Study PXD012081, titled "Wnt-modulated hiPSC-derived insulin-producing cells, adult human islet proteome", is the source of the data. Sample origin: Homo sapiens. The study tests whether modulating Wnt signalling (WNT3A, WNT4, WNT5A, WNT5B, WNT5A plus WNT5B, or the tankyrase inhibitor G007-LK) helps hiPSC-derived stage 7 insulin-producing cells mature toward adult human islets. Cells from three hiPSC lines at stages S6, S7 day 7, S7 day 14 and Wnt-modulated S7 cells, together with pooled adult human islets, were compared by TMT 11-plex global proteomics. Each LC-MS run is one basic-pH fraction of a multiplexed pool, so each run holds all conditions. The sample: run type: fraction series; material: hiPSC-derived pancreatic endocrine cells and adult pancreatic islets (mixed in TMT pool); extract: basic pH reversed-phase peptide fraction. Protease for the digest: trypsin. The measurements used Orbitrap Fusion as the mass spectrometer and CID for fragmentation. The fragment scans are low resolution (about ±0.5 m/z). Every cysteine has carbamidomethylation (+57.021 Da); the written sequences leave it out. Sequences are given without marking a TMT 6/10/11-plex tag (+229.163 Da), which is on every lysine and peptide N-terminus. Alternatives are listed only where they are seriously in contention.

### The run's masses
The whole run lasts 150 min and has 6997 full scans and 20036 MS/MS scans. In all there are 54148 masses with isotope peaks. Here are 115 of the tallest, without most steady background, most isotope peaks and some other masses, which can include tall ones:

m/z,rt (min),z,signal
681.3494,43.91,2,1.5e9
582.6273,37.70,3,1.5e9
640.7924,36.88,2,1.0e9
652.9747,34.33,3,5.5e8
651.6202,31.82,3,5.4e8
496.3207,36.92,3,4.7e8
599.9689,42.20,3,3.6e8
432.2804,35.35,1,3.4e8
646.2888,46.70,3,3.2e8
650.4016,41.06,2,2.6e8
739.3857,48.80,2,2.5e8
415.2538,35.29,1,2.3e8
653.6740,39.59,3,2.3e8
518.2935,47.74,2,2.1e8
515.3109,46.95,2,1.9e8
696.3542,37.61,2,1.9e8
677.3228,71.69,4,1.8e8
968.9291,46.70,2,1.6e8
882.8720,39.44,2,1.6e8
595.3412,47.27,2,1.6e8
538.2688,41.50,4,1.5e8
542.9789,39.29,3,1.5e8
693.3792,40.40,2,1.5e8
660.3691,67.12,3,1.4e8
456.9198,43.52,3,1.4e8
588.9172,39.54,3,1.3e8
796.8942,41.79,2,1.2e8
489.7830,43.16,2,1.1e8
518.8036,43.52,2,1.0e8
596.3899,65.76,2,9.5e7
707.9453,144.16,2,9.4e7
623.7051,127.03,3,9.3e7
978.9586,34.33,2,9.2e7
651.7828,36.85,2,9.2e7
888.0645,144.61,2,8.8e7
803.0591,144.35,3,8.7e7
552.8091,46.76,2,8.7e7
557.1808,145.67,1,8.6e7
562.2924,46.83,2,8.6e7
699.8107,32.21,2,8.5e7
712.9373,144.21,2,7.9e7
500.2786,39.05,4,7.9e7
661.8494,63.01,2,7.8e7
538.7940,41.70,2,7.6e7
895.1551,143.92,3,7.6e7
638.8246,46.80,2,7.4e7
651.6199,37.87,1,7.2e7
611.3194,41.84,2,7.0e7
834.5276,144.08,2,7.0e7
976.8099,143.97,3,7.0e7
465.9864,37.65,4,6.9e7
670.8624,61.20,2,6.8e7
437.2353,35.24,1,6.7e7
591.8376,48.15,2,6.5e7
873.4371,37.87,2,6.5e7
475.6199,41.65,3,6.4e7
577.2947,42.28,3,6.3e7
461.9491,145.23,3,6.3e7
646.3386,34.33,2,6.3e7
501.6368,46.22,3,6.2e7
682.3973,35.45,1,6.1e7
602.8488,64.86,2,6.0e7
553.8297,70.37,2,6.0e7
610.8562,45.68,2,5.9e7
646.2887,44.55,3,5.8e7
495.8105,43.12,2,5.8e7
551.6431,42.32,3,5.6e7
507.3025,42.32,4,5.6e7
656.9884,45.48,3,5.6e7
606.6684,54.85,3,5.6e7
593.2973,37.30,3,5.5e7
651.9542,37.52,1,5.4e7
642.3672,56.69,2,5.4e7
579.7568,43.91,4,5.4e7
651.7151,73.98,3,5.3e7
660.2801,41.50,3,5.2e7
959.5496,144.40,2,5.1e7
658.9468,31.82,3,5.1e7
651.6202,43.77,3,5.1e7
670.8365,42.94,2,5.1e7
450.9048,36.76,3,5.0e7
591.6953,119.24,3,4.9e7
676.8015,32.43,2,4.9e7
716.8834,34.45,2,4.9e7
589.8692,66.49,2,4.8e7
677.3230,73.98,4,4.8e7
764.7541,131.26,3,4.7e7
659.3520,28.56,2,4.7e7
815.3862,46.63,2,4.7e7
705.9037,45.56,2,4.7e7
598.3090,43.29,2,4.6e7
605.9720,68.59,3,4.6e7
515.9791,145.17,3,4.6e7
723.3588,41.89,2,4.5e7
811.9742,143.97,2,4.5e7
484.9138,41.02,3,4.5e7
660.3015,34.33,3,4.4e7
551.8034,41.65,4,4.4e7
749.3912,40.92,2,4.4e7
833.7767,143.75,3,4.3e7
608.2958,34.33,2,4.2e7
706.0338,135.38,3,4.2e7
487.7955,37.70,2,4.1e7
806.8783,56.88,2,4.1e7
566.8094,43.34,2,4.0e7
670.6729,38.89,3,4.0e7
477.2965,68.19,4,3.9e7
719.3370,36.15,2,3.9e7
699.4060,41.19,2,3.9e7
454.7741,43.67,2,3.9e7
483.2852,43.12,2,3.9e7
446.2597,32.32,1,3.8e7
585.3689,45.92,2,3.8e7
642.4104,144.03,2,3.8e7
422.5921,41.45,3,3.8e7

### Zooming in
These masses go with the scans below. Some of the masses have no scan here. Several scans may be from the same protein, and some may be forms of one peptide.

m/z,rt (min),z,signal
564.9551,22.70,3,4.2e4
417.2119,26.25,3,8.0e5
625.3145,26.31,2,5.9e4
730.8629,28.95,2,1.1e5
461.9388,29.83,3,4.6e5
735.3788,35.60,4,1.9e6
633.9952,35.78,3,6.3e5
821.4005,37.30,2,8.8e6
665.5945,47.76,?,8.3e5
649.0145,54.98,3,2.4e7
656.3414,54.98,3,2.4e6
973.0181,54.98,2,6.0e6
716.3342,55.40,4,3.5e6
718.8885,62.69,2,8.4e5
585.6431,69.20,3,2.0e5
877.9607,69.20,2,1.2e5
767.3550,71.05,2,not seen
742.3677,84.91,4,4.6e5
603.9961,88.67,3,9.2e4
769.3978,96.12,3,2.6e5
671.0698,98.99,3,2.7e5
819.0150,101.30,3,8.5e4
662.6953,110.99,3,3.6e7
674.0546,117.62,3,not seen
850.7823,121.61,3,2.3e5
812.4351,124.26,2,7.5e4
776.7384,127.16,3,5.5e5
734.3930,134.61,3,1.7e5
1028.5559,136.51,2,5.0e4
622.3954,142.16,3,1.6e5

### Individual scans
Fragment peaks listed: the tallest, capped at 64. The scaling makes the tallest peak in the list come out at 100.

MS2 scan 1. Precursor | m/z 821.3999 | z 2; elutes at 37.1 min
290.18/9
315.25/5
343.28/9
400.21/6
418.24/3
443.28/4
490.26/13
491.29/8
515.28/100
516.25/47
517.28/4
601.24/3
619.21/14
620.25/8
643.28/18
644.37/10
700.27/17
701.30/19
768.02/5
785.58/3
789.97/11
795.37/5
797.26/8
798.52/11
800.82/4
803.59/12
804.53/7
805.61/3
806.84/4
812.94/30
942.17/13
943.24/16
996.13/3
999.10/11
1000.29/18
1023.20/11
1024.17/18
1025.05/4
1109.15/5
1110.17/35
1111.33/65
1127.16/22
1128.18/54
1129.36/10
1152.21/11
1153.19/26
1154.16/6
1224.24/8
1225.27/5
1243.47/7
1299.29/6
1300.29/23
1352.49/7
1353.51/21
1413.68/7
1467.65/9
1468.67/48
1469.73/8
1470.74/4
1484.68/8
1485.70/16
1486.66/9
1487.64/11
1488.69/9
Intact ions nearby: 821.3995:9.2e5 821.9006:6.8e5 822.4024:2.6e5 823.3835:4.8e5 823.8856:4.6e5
Leading candidate: LGDQGPPEEAEDR
Certainty: 99%
Alternative assignments: none found
Identified fragments:
  290.18 y2
  315.25 a1
  343.28 b1
  400.21 b2
  490.26 y4
  515.28 b3
  601.24 y5-H2O
  619.21 y5
  643.28 b4
  700.27 b5
  797.26 b6
  942.17 y8
  999.10 y9
  1023.20 b8
  1127.16 y10
  1299.29 y12
  1352.49 b11
  1467.65 b12

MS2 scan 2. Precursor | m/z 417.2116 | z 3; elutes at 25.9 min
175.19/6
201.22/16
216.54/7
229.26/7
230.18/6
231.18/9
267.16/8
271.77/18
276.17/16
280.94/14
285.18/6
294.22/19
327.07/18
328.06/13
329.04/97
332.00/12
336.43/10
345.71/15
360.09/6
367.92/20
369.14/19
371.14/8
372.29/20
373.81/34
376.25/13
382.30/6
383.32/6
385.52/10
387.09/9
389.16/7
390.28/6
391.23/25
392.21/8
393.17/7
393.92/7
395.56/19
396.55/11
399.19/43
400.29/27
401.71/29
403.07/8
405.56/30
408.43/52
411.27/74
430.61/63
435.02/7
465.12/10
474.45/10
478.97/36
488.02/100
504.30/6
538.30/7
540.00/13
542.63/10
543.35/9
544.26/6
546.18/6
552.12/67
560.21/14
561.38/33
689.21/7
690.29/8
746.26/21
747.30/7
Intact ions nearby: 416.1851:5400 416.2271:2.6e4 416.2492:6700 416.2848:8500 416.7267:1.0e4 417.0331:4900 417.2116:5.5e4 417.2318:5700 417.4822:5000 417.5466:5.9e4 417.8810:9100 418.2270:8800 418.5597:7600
Leading candidate: NCGEGVQTR
Certainty: 95%
Alternative assignments: none found
Identified fragments:
  175.19 y1
  276.17 y2
  280.94 y5 2+
  373.81 y7 2+
  411.27 precursor-H2O 3+
  478.97 b7-H2O 2+
  488.02 b7 2+
  504.30 b2
  538.30 b8 2+
  543.35 b3-H2O or y5-NH3
  560.21 y5
  561.38 b3
  689.21 y6
  690.29 b4
  746.26 y7

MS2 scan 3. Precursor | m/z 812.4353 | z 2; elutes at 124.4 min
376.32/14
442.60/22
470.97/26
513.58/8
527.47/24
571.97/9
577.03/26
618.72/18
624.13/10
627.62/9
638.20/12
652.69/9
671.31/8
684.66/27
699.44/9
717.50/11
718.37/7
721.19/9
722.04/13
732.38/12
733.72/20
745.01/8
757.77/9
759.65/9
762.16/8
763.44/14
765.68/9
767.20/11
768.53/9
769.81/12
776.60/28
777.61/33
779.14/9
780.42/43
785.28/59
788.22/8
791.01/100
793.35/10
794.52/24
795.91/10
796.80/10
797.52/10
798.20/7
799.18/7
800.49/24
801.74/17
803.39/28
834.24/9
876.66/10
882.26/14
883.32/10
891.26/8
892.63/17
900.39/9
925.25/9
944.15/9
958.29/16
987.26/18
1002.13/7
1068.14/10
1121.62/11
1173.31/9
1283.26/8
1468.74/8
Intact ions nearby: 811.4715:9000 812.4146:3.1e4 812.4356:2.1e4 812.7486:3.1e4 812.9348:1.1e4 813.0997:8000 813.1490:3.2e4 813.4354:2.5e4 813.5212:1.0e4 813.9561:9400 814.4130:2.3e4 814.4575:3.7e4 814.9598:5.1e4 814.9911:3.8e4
Leading candidate: CLTETPIEYLR
Certainty: 60%
Alternative assignments: none found
Identified fragments:
  803.39 precursor-H2O 2+
  834.24 b5
  891.26 y7
  1121.62 y9

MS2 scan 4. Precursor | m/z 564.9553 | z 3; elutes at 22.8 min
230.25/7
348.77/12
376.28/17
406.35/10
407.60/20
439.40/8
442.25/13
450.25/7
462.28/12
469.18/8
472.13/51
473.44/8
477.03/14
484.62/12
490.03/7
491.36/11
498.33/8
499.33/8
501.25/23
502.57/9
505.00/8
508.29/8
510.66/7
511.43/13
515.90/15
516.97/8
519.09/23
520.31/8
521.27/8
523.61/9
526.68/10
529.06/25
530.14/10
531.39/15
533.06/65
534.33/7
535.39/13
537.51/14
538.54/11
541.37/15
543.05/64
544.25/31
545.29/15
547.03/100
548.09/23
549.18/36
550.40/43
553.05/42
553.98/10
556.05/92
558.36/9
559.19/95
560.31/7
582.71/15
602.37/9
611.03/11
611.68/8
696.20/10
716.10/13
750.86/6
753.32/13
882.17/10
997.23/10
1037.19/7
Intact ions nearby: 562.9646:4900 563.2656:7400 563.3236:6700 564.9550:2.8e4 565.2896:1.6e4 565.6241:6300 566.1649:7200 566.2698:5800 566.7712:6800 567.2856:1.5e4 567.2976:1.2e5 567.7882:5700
Leading candidate: NSQPPEDHSPISR
Certainty: 98%
Alternative assignments: none found
Identified fragments:
  348.77 y6 2+
  406.35 y7 2+
  472.13 y4
  519.09 y9 2+
  559.19 y5 or b3
  602.37 b9-H2O 2+
  611.68 b9 2+
  696.20 y6
  750.86 b12-H2O 2+
  753.32 b5
  882.17 b6
  997.23 b7

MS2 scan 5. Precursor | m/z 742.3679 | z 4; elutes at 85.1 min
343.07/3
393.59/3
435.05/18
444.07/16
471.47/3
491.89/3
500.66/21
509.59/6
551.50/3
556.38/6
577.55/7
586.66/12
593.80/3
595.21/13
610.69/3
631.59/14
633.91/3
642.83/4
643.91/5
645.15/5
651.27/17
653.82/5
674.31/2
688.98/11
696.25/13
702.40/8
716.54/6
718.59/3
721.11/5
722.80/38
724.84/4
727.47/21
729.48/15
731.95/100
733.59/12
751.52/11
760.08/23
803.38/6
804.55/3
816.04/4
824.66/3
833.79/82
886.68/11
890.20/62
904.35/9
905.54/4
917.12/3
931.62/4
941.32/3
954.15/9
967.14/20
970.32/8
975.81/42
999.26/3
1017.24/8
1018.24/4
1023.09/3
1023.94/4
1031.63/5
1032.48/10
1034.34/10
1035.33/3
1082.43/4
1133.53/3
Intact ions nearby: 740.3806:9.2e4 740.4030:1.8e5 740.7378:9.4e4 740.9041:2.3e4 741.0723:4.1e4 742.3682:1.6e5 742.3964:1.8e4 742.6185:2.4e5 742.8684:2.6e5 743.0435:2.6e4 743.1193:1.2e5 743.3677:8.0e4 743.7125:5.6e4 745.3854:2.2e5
Leading candidate: unknown

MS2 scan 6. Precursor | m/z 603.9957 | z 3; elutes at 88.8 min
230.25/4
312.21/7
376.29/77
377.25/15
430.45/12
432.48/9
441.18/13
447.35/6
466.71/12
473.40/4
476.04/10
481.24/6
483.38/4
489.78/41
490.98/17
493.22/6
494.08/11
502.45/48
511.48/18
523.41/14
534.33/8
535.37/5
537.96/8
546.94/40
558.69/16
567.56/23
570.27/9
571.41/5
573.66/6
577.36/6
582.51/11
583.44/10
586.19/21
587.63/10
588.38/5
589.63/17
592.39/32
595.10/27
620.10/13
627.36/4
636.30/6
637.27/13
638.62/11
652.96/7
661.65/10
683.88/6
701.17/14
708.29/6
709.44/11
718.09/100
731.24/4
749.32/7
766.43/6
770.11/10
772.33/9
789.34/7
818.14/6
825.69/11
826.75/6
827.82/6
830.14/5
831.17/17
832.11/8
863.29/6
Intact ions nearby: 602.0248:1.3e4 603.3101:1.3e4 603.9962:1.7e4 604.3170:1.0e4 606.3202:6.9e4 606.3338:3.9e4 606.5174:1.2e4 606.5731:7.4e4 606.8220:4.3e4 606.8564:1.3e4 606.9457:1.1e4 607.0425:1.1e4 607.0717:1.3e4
Leading candidate: GVSFNESAADNLK
Certainty: 99%
Alternative assignments: none found
Identified fragments:
  376.29 y1
  377.25 y1 M+1
  432.48 b6 2+
  466.71 b7-H2O 2+
  476.04 b7 2+
  502.45 b8-H2O 2+
  511.48 b8 2+
  546.94 b9 2+
  586.19 y3-NH3
  620.10 b4
  661.65 b11 2+
  718.09 b12 2+ or y4
  772.33 y5-NH3
  789.34 y5
  863.29 b6

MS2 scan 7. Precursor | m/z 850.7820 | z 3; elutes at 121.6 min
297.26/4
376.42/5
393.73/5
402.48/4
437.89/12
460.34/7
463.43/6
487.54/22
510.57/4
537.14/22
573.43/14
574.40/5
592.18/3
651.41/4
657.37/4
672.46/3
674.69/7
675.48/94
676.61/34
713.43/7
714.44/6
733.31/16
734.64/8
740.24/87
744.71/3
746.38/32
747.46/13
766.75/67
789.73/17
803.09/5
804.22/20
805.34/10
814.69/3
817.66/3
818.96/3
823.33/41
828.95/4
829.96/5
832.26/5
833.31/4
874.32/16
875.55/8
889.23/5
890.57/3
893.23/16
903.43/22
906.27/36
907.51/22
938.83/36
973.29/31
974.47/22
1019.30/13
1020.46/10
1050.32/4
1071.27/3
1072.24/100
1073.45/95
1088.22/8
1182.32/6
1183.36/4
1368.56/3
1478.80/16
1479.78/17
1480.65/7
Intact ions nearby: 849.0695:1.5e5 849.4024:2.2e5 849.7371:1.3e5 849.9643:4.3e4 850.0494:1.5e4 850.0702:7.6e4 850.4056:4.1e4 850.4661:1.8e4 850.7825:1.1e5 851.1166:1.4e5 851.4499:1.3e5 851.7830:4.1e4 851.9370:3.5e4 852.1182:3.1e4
Leading candidate: VSDNSAAVVPAQYICAPDSK
Certainty: 99%
Alternative assignments: none found
Identified fragments:
  437.89 b7 2+
  657.37 y4-H2O
  675.48 y4
  676.61 y4 M+1
  740.24 y11 2+
  746.38 y5
  747.46 y5 M+1
  766.75 b13 2+
  789.73 y12 2+
  803.09 b6
  823.33 b14 2+
  829.96 y13-H2O 2+
  874.32 b7 or y14 2+
  889.23 y6-NH3
  903.43 b15 2+
  906.27 y6
  938.83 b16 2+
  973.29 b8
  974.47 b8 M+1
  1019.30 y7
  1020.46 y7 M+1
  1072.24 b9
  1088.22 b19 2+
  1182.32 y8
  1183.36 y8 M+1
  1368.56 b12
  1478.80 y11
  1479.78 y11 M+1

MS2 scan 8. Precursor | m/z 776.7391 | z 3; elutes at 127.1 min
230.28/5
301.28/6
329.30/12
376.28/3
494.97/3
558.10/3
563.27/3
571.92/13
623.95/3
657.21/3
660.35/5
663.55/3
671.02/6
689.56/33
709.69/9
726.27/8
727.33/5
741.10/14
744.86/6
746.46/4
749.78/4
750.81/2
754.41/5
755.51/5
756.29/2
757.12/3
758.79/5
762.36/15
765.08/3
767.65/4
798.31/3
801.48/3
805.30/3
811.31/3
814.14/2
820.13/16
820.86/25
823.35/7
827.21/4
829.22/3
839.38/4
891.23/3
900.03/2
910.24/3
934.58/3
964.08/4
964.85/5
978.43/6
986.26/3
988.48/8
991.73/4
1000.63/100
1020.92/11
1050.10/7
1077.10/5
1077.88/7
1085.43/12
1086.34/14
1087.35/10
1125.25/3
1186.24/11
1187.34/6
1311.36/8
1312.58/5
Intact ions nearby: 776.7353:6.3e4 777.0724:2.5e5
Leading candidate: VPSFYYRPTPSDCQLLR
Certainty: 99%
Alternative assignments: none found
Identified fragments:
  301.28 a1
  329.30 b1
  494.97 y8 2+
  571.92 b7 2+
  660.35 b4
  671.02 b9 2+
  689.56 y5
  820.86 b12 2+
  823.35 b5
  988.48 y8
  1000.63 y16 2+
  1020.92 b15 2+

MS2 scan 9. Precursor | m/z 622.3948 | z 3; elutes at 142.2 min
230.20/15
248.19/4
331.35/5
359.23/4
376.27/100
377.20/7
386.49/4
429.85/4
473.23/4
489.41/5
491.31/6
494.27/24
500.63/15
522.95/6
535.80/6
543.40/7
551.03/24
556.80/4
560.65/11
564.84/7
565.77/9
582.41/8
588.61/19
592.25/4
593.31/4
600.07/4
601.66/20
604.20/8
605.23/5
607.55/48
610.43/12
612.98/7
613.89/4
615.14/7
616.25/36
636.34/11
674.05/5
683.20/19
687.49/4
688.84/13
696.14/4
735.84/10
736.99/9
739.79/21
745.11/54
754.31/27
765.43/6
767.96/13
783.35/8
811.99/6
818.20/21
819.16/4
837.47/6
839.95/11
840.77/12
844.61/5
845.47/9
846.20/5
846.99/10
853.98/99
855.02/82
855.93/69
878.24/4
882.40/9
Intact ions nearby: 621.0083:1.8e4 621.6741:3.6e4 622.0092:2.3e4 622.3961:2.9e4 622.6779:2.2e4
Leading candidate: TGLKELEFLK
Certainty: 99%
Alternative assignments: none found
Identified fragments:
  331.35 b1
  359.23 y1-NH3
  376.27 y1
  377.20 y1 M+1
  473.23 a3
  489.41 y2
  494.27 b5 2+
  551.03 b6 2+
  616.25 precursor-H2O 3+
  636.34 y3
  683.20 y7 2+
  688.84 b8 2+
  739.79 y8 2+
  745.11 b9 2+
  765.43 y4
  767.96 y9 2+

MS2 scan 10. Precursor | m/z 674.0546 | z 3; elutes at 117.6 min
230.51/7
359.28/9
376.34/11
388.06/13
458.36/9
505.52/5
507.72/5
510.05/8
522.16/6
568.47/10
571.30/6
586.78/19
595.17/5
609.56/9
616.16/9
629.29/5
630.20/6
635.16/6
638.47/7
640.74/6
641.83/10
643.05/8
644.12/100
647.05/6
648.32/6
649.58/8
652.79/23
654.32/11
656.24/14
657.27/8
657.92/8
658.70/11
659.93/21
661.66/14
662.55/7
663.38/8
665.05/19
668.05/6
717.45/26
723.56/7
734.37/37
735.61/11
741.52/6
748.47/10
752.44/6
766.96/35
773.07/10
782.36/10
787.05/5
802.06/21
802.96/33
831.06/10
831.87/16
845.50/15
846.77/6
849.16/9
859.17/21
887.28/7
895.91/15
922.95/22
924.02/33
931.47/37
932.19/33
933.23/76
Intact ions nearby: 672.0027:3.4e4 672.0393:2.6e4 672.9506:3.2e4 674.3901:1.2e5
Leading candidate: EVINKEDFVALER
Certainty: 99%
Alternative assignments: none found
Identified fragments:
  359.28 b1
  458.36 b2
  571.30 b3
  586.78 b6 2+
  644.12 b7 2+
  734.37 y6
  766.96 b9 2+
  782.36 y11 2+
  802.96 b10 2+
  831.87 y12 2+
  859.17 b11 2+
  924.02 b12 2+

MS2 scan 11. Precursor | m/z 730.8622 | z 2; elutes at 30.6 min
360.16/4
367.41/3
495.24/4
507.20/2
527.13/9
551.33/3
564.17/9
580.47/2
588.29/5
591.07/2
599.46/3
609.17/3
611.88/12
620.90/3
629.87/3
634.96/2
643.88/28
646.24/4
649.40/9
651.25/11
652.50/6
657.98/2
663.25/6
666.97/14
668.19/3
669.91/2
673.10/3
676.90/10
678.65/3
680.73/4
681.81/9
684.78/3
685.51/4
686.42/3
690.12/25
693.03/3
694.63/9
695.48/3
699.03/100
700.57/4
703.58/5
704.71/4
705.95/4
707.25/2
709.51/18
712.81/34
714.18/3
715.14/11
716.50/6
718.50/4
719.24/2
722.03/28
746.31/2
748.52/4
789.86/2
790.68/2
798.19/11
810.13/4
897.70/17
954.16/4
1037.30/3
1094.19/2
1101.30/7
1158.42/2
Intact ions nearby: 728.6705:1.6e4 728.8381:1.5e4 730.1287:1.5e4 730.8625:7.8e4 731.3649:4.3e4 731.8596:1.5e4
Leading candidate: no peptide assigned

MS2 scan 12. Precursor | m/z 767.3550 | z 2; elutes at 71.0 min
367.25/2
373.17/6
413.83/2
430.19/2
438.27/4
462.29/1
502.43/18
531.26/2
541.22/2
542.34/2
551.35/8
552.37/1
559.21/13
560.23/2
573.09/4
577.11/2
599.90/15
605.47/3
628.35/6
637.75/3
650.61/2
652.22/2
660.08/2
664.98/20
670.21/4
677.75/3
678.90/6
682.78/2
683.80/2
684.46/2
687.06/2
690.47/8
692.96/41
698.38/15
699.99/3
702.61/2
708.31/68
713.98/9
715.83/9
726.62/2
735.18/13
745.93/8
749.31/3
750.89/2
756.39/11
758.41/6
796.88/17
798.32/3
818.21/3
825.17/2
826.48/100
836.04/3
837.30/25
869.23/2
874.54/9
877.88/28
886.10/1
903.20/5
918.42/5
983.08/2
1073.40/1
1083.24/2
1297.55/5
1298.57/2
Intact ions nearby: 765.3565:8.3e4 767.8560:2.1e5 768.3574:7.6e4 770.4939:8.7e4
Leading candidate: HALFQPCDGEM
Certainty: 99%
Alternative assignments: none found
Identified fragments:
  367.25 b1
  438.27 b2
  551.35 b3
  552.37 b3 M+1
  599.90 b8 2+
  692.96 b10 2+
  698.38 b4
  708.31 y6
  758.41 precursor-H2O 2+
  818.21 y7-H2O
  826.48 b5

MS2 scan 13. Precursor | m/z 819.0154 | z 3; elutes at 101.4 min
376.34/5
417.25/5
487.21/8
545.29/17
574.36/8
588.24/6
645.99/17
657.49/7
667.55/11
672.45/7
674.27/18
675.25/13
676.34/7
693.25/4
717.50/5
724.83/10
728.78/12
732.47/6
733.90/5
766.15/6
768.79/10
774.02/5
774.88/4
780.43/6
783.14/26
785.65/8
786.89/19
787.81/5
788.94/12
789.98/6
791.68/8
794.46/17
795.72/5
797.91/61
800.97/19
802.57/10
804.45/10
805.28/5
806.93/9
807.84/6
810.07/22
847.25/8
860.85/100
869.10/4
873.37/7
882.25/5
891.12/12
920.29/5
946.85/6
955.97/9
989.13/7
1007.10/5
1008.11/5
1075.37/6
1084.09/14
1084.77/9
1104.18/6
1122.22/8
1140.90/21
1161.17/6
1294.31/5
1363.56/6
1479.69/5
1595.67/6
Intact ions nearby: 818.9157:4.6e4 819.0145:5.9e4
Leading candidate: AWSTGDCDN(+0.98)GGDEWEQEIR
Certainty: 95%
Alternative assignments: none found
Identified fragments:
  417.25 y3
  487.21 b2
  545.29 y4
  574.36 b3
  667.55 y11 2+ or b11-H2O 2+
  674.27 y5
  724.83 y12 2+ or b12-H2O 2+
  732.47 b5
  733.90 b12 2+
  797.91 b13 2+
  847.25 b6
  860.85 y6
  891.12 y15 2+
  946.85 b15-H2O 2+
  955.97 b15 2+
  1075.37 b17-H2O 2+
  1084.77 b17 2+
  1122.22 b8
  1140.90 b18 2+
  1294.31 b10
  1595.67 b13

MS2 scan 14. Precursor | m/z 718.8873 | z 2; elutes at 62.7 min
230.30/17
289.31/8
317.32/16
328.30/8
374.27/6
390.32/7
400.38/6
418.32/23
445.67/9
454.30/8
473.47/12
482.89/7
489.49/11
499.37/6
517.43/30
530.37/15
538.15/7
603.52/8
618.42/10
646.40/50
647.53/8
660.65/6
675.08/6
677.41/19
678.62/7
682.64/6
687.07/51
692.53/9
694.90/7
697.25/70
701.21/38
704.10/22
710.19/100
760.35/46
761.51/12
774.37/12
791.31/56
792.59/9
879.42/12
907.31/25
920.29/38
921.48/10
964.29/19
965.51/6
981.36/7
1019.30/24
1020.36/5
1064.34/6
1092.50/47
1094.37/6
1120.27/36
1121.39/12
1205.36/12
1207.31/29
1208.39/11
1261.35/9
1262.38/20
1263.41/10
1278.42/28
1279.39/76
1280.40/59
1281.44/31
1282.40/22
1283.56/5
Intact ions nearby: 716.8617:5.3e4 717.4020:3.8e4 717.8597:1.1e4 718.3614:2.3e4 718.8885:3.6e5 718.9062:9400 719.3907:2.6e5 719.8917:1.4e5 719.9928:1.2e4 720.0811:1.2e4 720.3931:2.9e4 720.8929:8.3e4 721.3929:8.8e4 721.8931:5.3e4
Leading candidate: STVENFGQLGR
Certainty: 99%
Alternative assignments: none found
Identified fragments:
  289.31 a1
  317.32 b1
  328.30 y3-NH3
  390.32 a2
  400.38 b2-H2O
  418.32 b2
  499.37 b3-H2O
  517.43 b3
  530.37 y5
  646.40 b4
  647.53 b4 M+1
  677.41 y6
  710.19 precursor-H2O 2+
  760.35 b5
  761.51 b5 M+1
  774.37 y7-NH3
  791.31 y7
  879.42 a6
  907.31 b6
  920.29 y8
  921.48 y8 M+1
  964.29 b7
  1019.30 y9
  1020.36 y9 M+1
  1092.50 b8
  1120.27 y10
  1121.39 y10 M+1
  1205.36 b9
  1262.38 b10
  1263.41 b10 M+1

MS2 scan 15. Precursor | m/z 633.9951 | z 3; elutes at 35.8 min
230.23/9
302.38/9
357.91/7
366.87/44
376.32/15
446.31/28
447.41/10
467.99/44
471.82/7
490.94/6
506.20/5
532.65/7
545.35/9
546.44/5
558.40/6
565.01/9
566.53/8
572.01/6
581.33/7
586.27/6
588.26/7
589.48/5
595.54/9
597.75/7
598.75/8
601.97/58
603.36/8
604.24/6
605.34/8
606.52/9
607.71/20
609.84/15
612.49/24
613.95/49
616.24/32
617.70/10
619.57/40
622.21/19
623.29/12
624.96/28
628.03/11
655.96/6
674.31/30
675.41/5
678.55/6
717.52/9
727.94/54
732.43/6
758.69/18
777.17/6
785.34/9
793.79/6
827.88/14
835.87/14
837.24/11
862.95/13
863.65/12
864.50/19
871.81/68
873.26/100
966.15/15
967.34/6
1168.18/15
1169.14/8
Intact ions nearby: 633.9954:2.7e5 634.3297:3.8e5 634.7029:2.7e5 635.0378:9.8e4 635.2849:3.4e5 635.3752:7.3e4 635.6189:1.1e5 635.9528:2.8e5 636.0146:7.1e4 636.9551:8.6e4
Leading candidate: TDVEYESDEKAR
Certainty: 99%
Alternative assignments: none found
Identified fragments:
  302.38 y3 2+
  366.87 y4 2+
  467.99 y6 2+
  545.35 b3
  586.27 y3-NH3
  603.36 y3
  613.95 y8 2+
  628.03 precursor-H2O 3+
  674.31 b4
  675.41 b4 M+1
  678.55 y9 2+
  727.94 y10 2+
  732.43 y4
  785.34 y11 2+
  827.88 b10 2+
  837.24 b5
  863.65 b11 2+
  966.15 b6
  967.34 b6 M+1
  1168.18 b8
  1169.14 b8 M+1

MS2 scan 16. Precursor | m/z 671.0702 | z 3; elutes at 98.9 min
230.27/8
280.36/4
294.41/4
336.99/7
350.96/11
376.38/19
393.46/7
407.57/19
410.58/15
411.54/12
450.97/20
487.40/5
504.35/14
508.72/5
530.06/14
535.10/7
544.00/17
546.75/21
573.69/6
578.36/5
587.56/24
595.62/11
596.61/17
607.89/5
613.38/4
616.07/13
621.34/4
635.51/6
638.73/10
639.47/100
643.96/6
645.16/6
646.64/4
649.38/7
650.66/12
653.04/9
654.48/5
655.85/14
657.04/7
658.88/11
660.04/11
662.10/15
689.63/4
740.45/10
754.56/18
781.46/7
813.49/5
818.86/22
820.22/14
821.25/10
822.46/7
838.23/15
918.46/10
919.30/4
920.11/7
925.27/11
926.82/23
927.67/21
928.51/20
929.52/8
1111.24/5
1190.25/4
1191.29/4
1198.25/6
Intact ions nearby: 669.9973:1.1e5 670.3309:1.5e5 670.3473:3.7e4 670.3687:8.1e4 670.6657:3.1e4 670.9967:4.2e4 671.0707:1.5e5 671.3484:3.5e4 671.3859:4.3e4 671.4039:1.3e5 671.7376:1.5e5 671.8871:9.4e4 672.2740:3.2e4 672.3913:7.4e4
Leading candidate: KLISWSGNYQK
Certainty: 99%
Alternative assignments: none found
Identified fragments:
  294.41 b1 2+
  350.96 b2 2+
  376.38 y1
  407.57 b3 2+
  450.97 b4 2+
  487.40 y2-NH3
  504.35 y2
  544.00 b5 2+
  578.36 b6-H2O 2+
  587.56 b6 2+ or b1
  616.07 b7 2+
  649.38 y3-H2O
  754.56 b9 2+
  781.46 y4
  813.49 b3
  818.86 b10 2+

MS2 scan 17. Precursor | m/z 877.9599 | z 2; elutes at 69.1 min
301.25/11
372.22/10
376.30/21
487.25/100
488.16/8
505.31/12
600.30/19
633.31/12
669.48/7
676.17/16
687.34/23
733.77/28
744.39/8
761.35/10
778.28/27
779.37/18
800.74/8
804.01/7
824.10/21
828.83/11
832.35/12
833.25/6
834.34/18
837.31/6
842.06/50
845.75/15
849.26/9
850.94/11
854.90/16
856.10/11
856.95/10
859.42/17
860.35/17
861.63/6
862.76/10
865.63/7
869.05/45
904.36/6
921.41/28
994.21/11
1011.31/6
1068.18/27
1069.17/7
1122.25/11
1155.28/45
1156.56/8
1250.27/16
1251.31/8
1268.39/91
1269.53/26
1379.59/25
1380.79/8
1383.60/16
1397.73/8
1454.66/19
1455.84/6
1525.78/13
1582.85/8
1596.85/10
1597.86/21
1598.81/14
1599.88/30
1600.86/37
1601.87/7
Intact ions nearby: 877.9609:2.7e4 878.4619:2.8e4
Leading candidate: AADLSFCQQEK
Certainty: 99%
Alternative assignments: none found
Identified fragments:
  301.25 b1
  372.22 b2
  376.30 y1
  487.25 b3
  488.16 b3 M+1
  505.31 y2
  600.30 b4
  633.31 y3
  669.48 b5-H2O
  687.34 b5
  744.39 y4-NH3
  761.35 y4
  834.34 b6
  869.05 precursor-H2O 2+
  904.36 y5-NH3
  921.41 y5
  1155.28 y7
  1268.39 y8
  1269.53 y8 M+1
  1379.59 b10
  1383.60 y9
  1454.66 y10
  1455.84 y10 M+1

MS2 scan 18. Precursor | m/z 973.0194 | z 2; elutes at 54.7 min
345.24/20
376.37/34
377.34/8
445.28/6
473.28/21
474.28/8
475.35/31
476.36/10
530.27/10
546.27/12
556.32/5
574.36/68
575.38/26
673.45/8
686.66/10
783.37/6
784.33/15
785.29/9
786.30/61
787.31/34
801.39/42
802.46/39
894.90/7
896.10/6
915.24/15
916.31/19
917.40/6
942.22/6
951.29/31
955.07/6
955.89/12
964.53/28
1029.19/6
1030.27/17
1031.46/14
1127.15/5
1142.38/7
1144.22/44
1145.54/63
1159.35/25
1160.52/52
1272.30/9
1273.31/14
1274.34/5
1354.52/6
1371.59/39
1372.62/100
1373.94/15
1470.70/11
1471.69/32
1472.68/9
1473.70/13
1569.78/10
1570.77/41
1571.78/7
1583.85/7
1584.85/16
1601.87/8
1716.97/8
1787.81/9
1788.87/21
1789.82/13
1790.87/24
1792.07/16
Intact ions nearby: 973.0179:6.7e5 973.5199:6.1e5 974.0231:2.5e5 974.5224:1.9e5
Leading candidate: DQTPDENDQVVVK
Certainty: 99%
Alternative assignments: none found
Identified fragments:
  345.24 b1
  376.37 y1
  377.34 y1 M+1
  445.28 a2
  473.28 b2
  474.28 b2 M+1
  475.35 y2
  476.36 y2 M+1
  546.27 a3
  574.36 y3
  575.38 y3 M+1
  673.45 y4
  686.66 y10 2+
  783.37 y5-H2O
  784.33 y5-NH3
  785.29 y5-NH3 M+1
  786.30 b5
  787.31 b5 M+1
  801.39 y5
  915.24 b6
  916.31 y6
  917.40 y6 M+1
  1029.19 b7
  1030.27 y7
  1031.46 y7 M+1
  1142.38 y8-NH3
  1144.22 b8
  1159.35 y8
  1272.30 b9
  1371.59 y10 or b10
  1470.70 b11
  1569.78 b12
  1583.85 y12-NH3

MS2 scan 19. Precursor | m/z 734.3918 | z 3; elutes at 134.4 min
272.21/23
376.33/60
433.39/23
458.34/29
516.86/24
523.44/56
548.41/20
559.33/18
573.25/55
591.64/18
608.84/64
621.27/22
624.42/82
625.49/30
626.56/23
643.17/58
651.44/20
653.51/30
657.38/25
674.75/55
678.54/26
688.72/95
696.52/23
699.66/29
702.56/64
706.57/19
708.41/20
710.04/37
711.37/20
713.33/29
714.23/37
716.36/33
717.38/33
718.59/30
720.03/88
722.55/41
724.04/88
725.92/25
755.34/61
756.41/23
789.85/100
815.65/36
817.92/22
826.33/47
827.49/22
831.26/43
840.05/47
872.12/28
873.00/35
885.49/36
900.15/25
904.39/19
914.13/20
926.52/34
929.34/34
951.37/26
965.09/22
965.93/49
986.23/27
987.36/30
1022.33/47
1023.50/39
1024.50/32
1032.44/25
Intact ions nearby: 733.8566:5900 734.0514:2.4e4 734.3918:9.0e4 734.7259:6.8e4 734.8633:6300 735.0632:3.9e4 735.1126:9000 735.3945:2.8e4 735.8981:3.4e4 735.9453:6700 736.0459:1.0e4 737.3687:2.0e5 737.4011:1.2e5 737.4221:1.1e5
Leading candidate: DRQGLTPFACAMTFK
Certainty: 99%
Alternative assignments: none found
Identified fragments:
  376.33 y1
  523.44 y2
  573.25 b8 2+
  608.84 b9 2+
  624.42 y3
  625.49 y3 M+1
  651.44 y9 2+
  688.72 b10 2+
  724.04 b11 2+
  755.34 y4
  756.41 y4 M+1
  789.85 b12 2+
  826.33 y5
  827.49 y5 M+1
  840.05 b13 2+
  929.34 y14 2+

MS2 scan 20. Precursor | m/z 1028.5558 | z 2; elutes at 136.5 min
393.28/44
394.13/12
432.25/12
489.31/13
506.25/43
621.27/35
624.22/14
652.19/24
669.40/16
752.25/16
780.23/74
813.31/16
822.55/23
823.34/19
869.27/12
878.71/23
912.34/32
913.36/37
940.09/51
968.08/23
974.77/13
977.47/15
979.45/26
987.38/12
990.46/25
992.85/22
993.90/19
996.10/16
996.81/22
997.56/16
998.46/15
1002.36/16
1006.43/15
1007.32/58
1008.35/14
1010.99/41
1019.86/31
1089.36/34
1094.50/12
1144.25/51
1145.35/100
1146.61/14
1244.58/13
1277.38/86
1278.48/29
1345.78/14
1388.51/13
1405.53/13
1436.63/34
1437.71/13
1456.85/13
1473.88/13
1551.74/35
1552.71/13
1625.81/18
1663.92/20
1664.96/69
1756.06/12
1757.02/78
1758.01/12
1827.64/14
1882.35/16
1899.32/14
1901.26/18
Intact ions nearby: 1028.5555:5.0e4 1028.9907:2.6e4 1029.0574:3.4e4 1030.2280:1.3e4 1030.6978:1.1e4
Leading candidate: no reliable match

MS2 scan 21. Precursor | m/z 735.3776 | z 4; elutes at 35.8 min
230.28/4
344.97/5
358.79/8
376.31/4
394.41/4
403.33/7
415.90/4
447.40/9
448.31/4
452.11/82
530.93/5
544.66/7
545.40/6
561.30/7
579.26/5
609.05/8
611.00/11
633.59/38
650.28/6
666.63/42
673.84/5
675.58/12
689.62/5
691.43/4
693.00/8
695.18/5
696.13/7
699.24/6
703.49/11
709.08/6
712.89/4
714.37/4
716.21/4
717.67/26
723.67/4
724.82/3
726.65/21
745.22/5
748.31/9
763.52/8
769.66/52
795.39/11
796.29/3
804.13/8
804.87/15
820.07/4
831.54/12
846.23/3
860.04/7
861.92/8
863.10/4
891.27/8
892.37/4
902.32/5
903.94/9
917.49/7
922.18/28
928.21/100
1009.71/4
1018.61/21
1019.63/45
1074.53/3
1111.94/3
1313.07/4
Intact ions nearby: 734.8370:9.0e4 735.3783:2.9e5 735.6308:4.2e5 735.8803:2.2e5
Leading candidate: KEADGEQDEEEKDDGEAK
Certainty: 99%
Alternative assignments: none found
Identified fragments:
  358.79 b2 2+
  376.31 y1
  394.41 b3 2+
  447.40 y2
  448.31 y2 M+1
  452.11 b4 2+
  609.05 b7 2+
  611.00 y7 2+
  633.59 y4
  666.63 b8 2+
  675.58 y8 2+
  748.31 y5
  769.66 b14 3+ or b3-H2O
  795.39 b10 2+ or y10-H2O 2+
  804.87 y10 2+
  831.54 b16 3+
  860.04 b11 2+
  861.92 y11 2+

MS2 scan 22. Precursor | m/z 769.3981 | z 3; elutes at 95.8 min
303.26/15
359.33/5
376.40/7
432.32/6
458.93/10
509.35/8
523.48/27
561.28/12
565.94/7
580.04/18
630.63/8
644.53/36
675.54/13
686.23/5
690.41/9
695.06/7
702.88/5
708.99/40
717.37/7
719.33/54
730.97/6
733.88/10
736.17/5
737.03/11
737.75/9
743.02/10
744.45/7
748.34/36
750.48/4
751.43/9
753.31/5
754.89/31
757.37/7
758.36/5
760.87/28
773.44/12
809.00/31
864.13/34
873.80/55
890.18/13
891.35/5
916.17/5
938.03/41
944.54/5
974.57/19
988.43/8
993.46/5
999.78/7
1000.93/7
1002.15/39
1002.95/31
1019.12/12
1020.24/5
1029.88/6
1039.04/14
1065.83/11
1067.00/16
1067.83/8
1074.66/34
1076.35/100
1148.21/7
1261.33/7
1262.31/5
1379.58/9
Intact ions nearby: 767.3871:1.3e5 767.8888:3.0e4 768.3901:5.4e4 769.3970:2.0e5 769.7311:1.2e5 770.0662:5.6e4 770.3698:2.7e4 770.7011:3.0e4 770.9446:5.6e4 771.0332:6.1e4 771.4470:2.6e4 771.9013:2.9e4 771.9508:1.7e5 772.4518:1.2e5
Leading candidate: ESLKELEEEAEEEQR
Certainty: 99%
Alternative assignments: none found
Identified fragments:
  458.93 b4 2+
  523.48 b5 2+
  561.28 y4
  580.04 b6 2+
  644.53 b7 2+
  708.99 b8 2+
  743.02 y6-H2O
  760.87 y6
  773.44 b9 2+
  809.00 b10 2+
  873.80 b11 2+
  890.18 y7
  891.35 y7 M+1
  938.03 b12 2+
  974.57 y14 2+
  993.46 b13-H2O 2+
  1002.15 b13 2+
  1019.12 y8
  1020.24 y8 M+1
  1067.00 b14 2+
  1148.21 y9
  1261.33 y10
  1262.31 y10 M+1

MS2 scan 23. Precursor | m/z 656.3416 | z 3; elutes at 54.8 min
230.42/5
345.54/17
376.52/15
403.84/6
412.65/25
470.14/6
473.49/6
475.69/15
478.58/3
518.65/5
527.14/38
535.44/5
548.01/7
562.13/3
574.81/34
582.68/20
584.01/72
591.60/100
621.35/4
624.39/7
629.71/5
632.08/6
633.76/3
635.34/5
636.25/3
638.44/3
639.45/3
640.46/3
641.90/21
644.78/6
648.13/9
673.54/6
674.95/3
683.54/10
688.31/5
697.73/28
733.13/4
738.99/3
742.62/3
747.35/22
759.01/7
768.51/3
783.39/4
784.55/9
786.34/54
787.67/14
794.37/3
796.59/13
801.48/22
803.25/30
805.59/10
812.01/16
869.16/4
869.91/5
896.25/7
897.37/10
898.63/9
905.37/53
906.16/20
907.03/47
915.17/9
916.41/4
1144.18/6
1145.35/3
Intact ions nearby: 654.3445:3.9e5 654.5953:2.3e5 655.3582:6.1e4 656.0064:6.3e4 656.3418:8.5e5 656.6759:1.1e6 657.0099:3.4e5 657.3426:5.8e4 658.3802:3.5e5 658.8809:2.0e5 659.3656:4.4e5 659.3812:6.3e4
Relative to scan 18, the neutral mass is about 21.98 Da heavier. Shared peaks include that scan's b1, b2, b5, y1, y2 and y3.
Leading candidate: DQTPDENDQVVVK and a sodium ion in place of a proton (+21.982 Da), position not fixed by the fragments
Certainty: 90%
Alternative assignments: none found
Identified fragments:
  345.54 b1
  376.52 y1
  470.14 y6 2+
  473.49 b2
  475.69 y2
  527.14 y7 2+
  574.81 y3
  582.68 y8-H2O 2+
  584.01 b8 2+
  591.60 y8 2+
  648.13 b9 2+
  697.73 y10 2+ or b10 2+
  786.34 b5
  787.67 b12-H2O 2+
  796.59 b12 2+
  803.25 y12-H2O 2+
  812.01 y12 2+
  898.63 b6-NH3

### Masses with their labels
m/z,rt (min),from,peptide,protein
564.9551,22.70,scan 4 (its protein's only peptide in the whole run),NSQPPEDHSPISR,KCTD9 (rests on one peptide)
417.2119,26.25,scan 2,NCGEGVQTR,THSD7A
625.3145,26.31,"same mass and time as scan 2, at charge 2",NCGEGVQTR,THSD7A
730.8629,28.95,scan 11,unknown,-
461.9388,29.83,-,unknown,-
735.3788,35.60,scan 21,KEADGEQDEEEKDDGEAK,CCAR1
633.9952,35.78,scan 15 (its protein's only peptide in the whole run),TDVEYESDEKAR,ALPL (rests on one peptide)
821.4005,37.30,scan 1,LGDQGPPEEAEDR,PODXL
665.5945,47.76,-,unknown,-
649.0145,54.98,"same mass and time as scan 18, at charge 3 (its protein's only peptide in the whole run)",DQTPDENDQVVVK,IGF2BP3 (rests on one peptide)
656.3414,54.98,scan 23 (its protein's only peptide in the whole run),"DQTPDENDQVVVK, carrying a sodium ion in place of a proton (+21.982 Da) at an undetermined site",IGF2BP3 (rests on one peptide)
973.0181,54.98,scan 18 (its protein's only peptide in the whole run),DQTPDENDQVVVK,IGF2BP3 (rests on one peptide)
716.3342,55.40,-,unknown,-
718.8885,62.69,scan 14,STVENFGQLGR,URB1
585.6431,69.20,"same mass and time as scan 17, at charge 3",AADLSFCQQEK,THSD7A
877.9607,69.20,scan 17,AADLSFCQQEK,THSD7A
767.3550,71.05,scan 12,HALFQPCDGEM,SUPT16H
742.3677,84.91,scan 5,unknown,-
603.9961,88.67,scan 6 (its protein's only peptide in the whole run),GVSFNESAADNLK,GARRE1 (rests on one peptide)
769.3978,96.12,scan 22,ESLKELEEEAEEEQR,PDCL3
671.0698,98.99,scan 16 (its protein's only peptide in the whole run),KLISWSGNYQK,EML1 (rests on one peptide)
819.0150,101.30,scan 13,AWSTGDCDN(+0.98)GGDEWEQEIR,CPPED1
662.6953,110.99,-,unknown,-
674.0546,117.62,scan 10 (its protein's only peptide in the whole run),EVINKEDFVALER,RNASEH1 (rests on one peptide)
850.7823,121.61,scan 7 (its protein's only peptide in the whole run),VSDNSAAVVPAQYICAPDSK,GREB1 (rests on one peptide)
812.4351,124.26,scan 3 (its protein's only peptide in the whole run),CLTETPIEYLR (uncertain),"HAS2, if the peptide is right (rests on one peptide)"
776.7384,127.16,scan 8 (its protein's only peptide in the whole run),VPSFYYRPTPSDCQLLR,ADAP1 (rests on one peptide)
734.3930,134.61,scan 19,DRQGLTPFACAMTFK,ANKFY1
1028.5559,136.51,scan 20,unknown,-
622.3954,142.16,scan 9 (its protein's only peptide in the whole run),TGLKELEFLK,PRP4K (rests on one peptide)

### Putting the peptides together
- Scans 2 and 17: 2 peptides of Thrombospondin type-1 domain-containing protein 7A (THSD7A, Q9UPZ6). These scans cover residues 337-347 and 1117-1125 of its 1657 residues.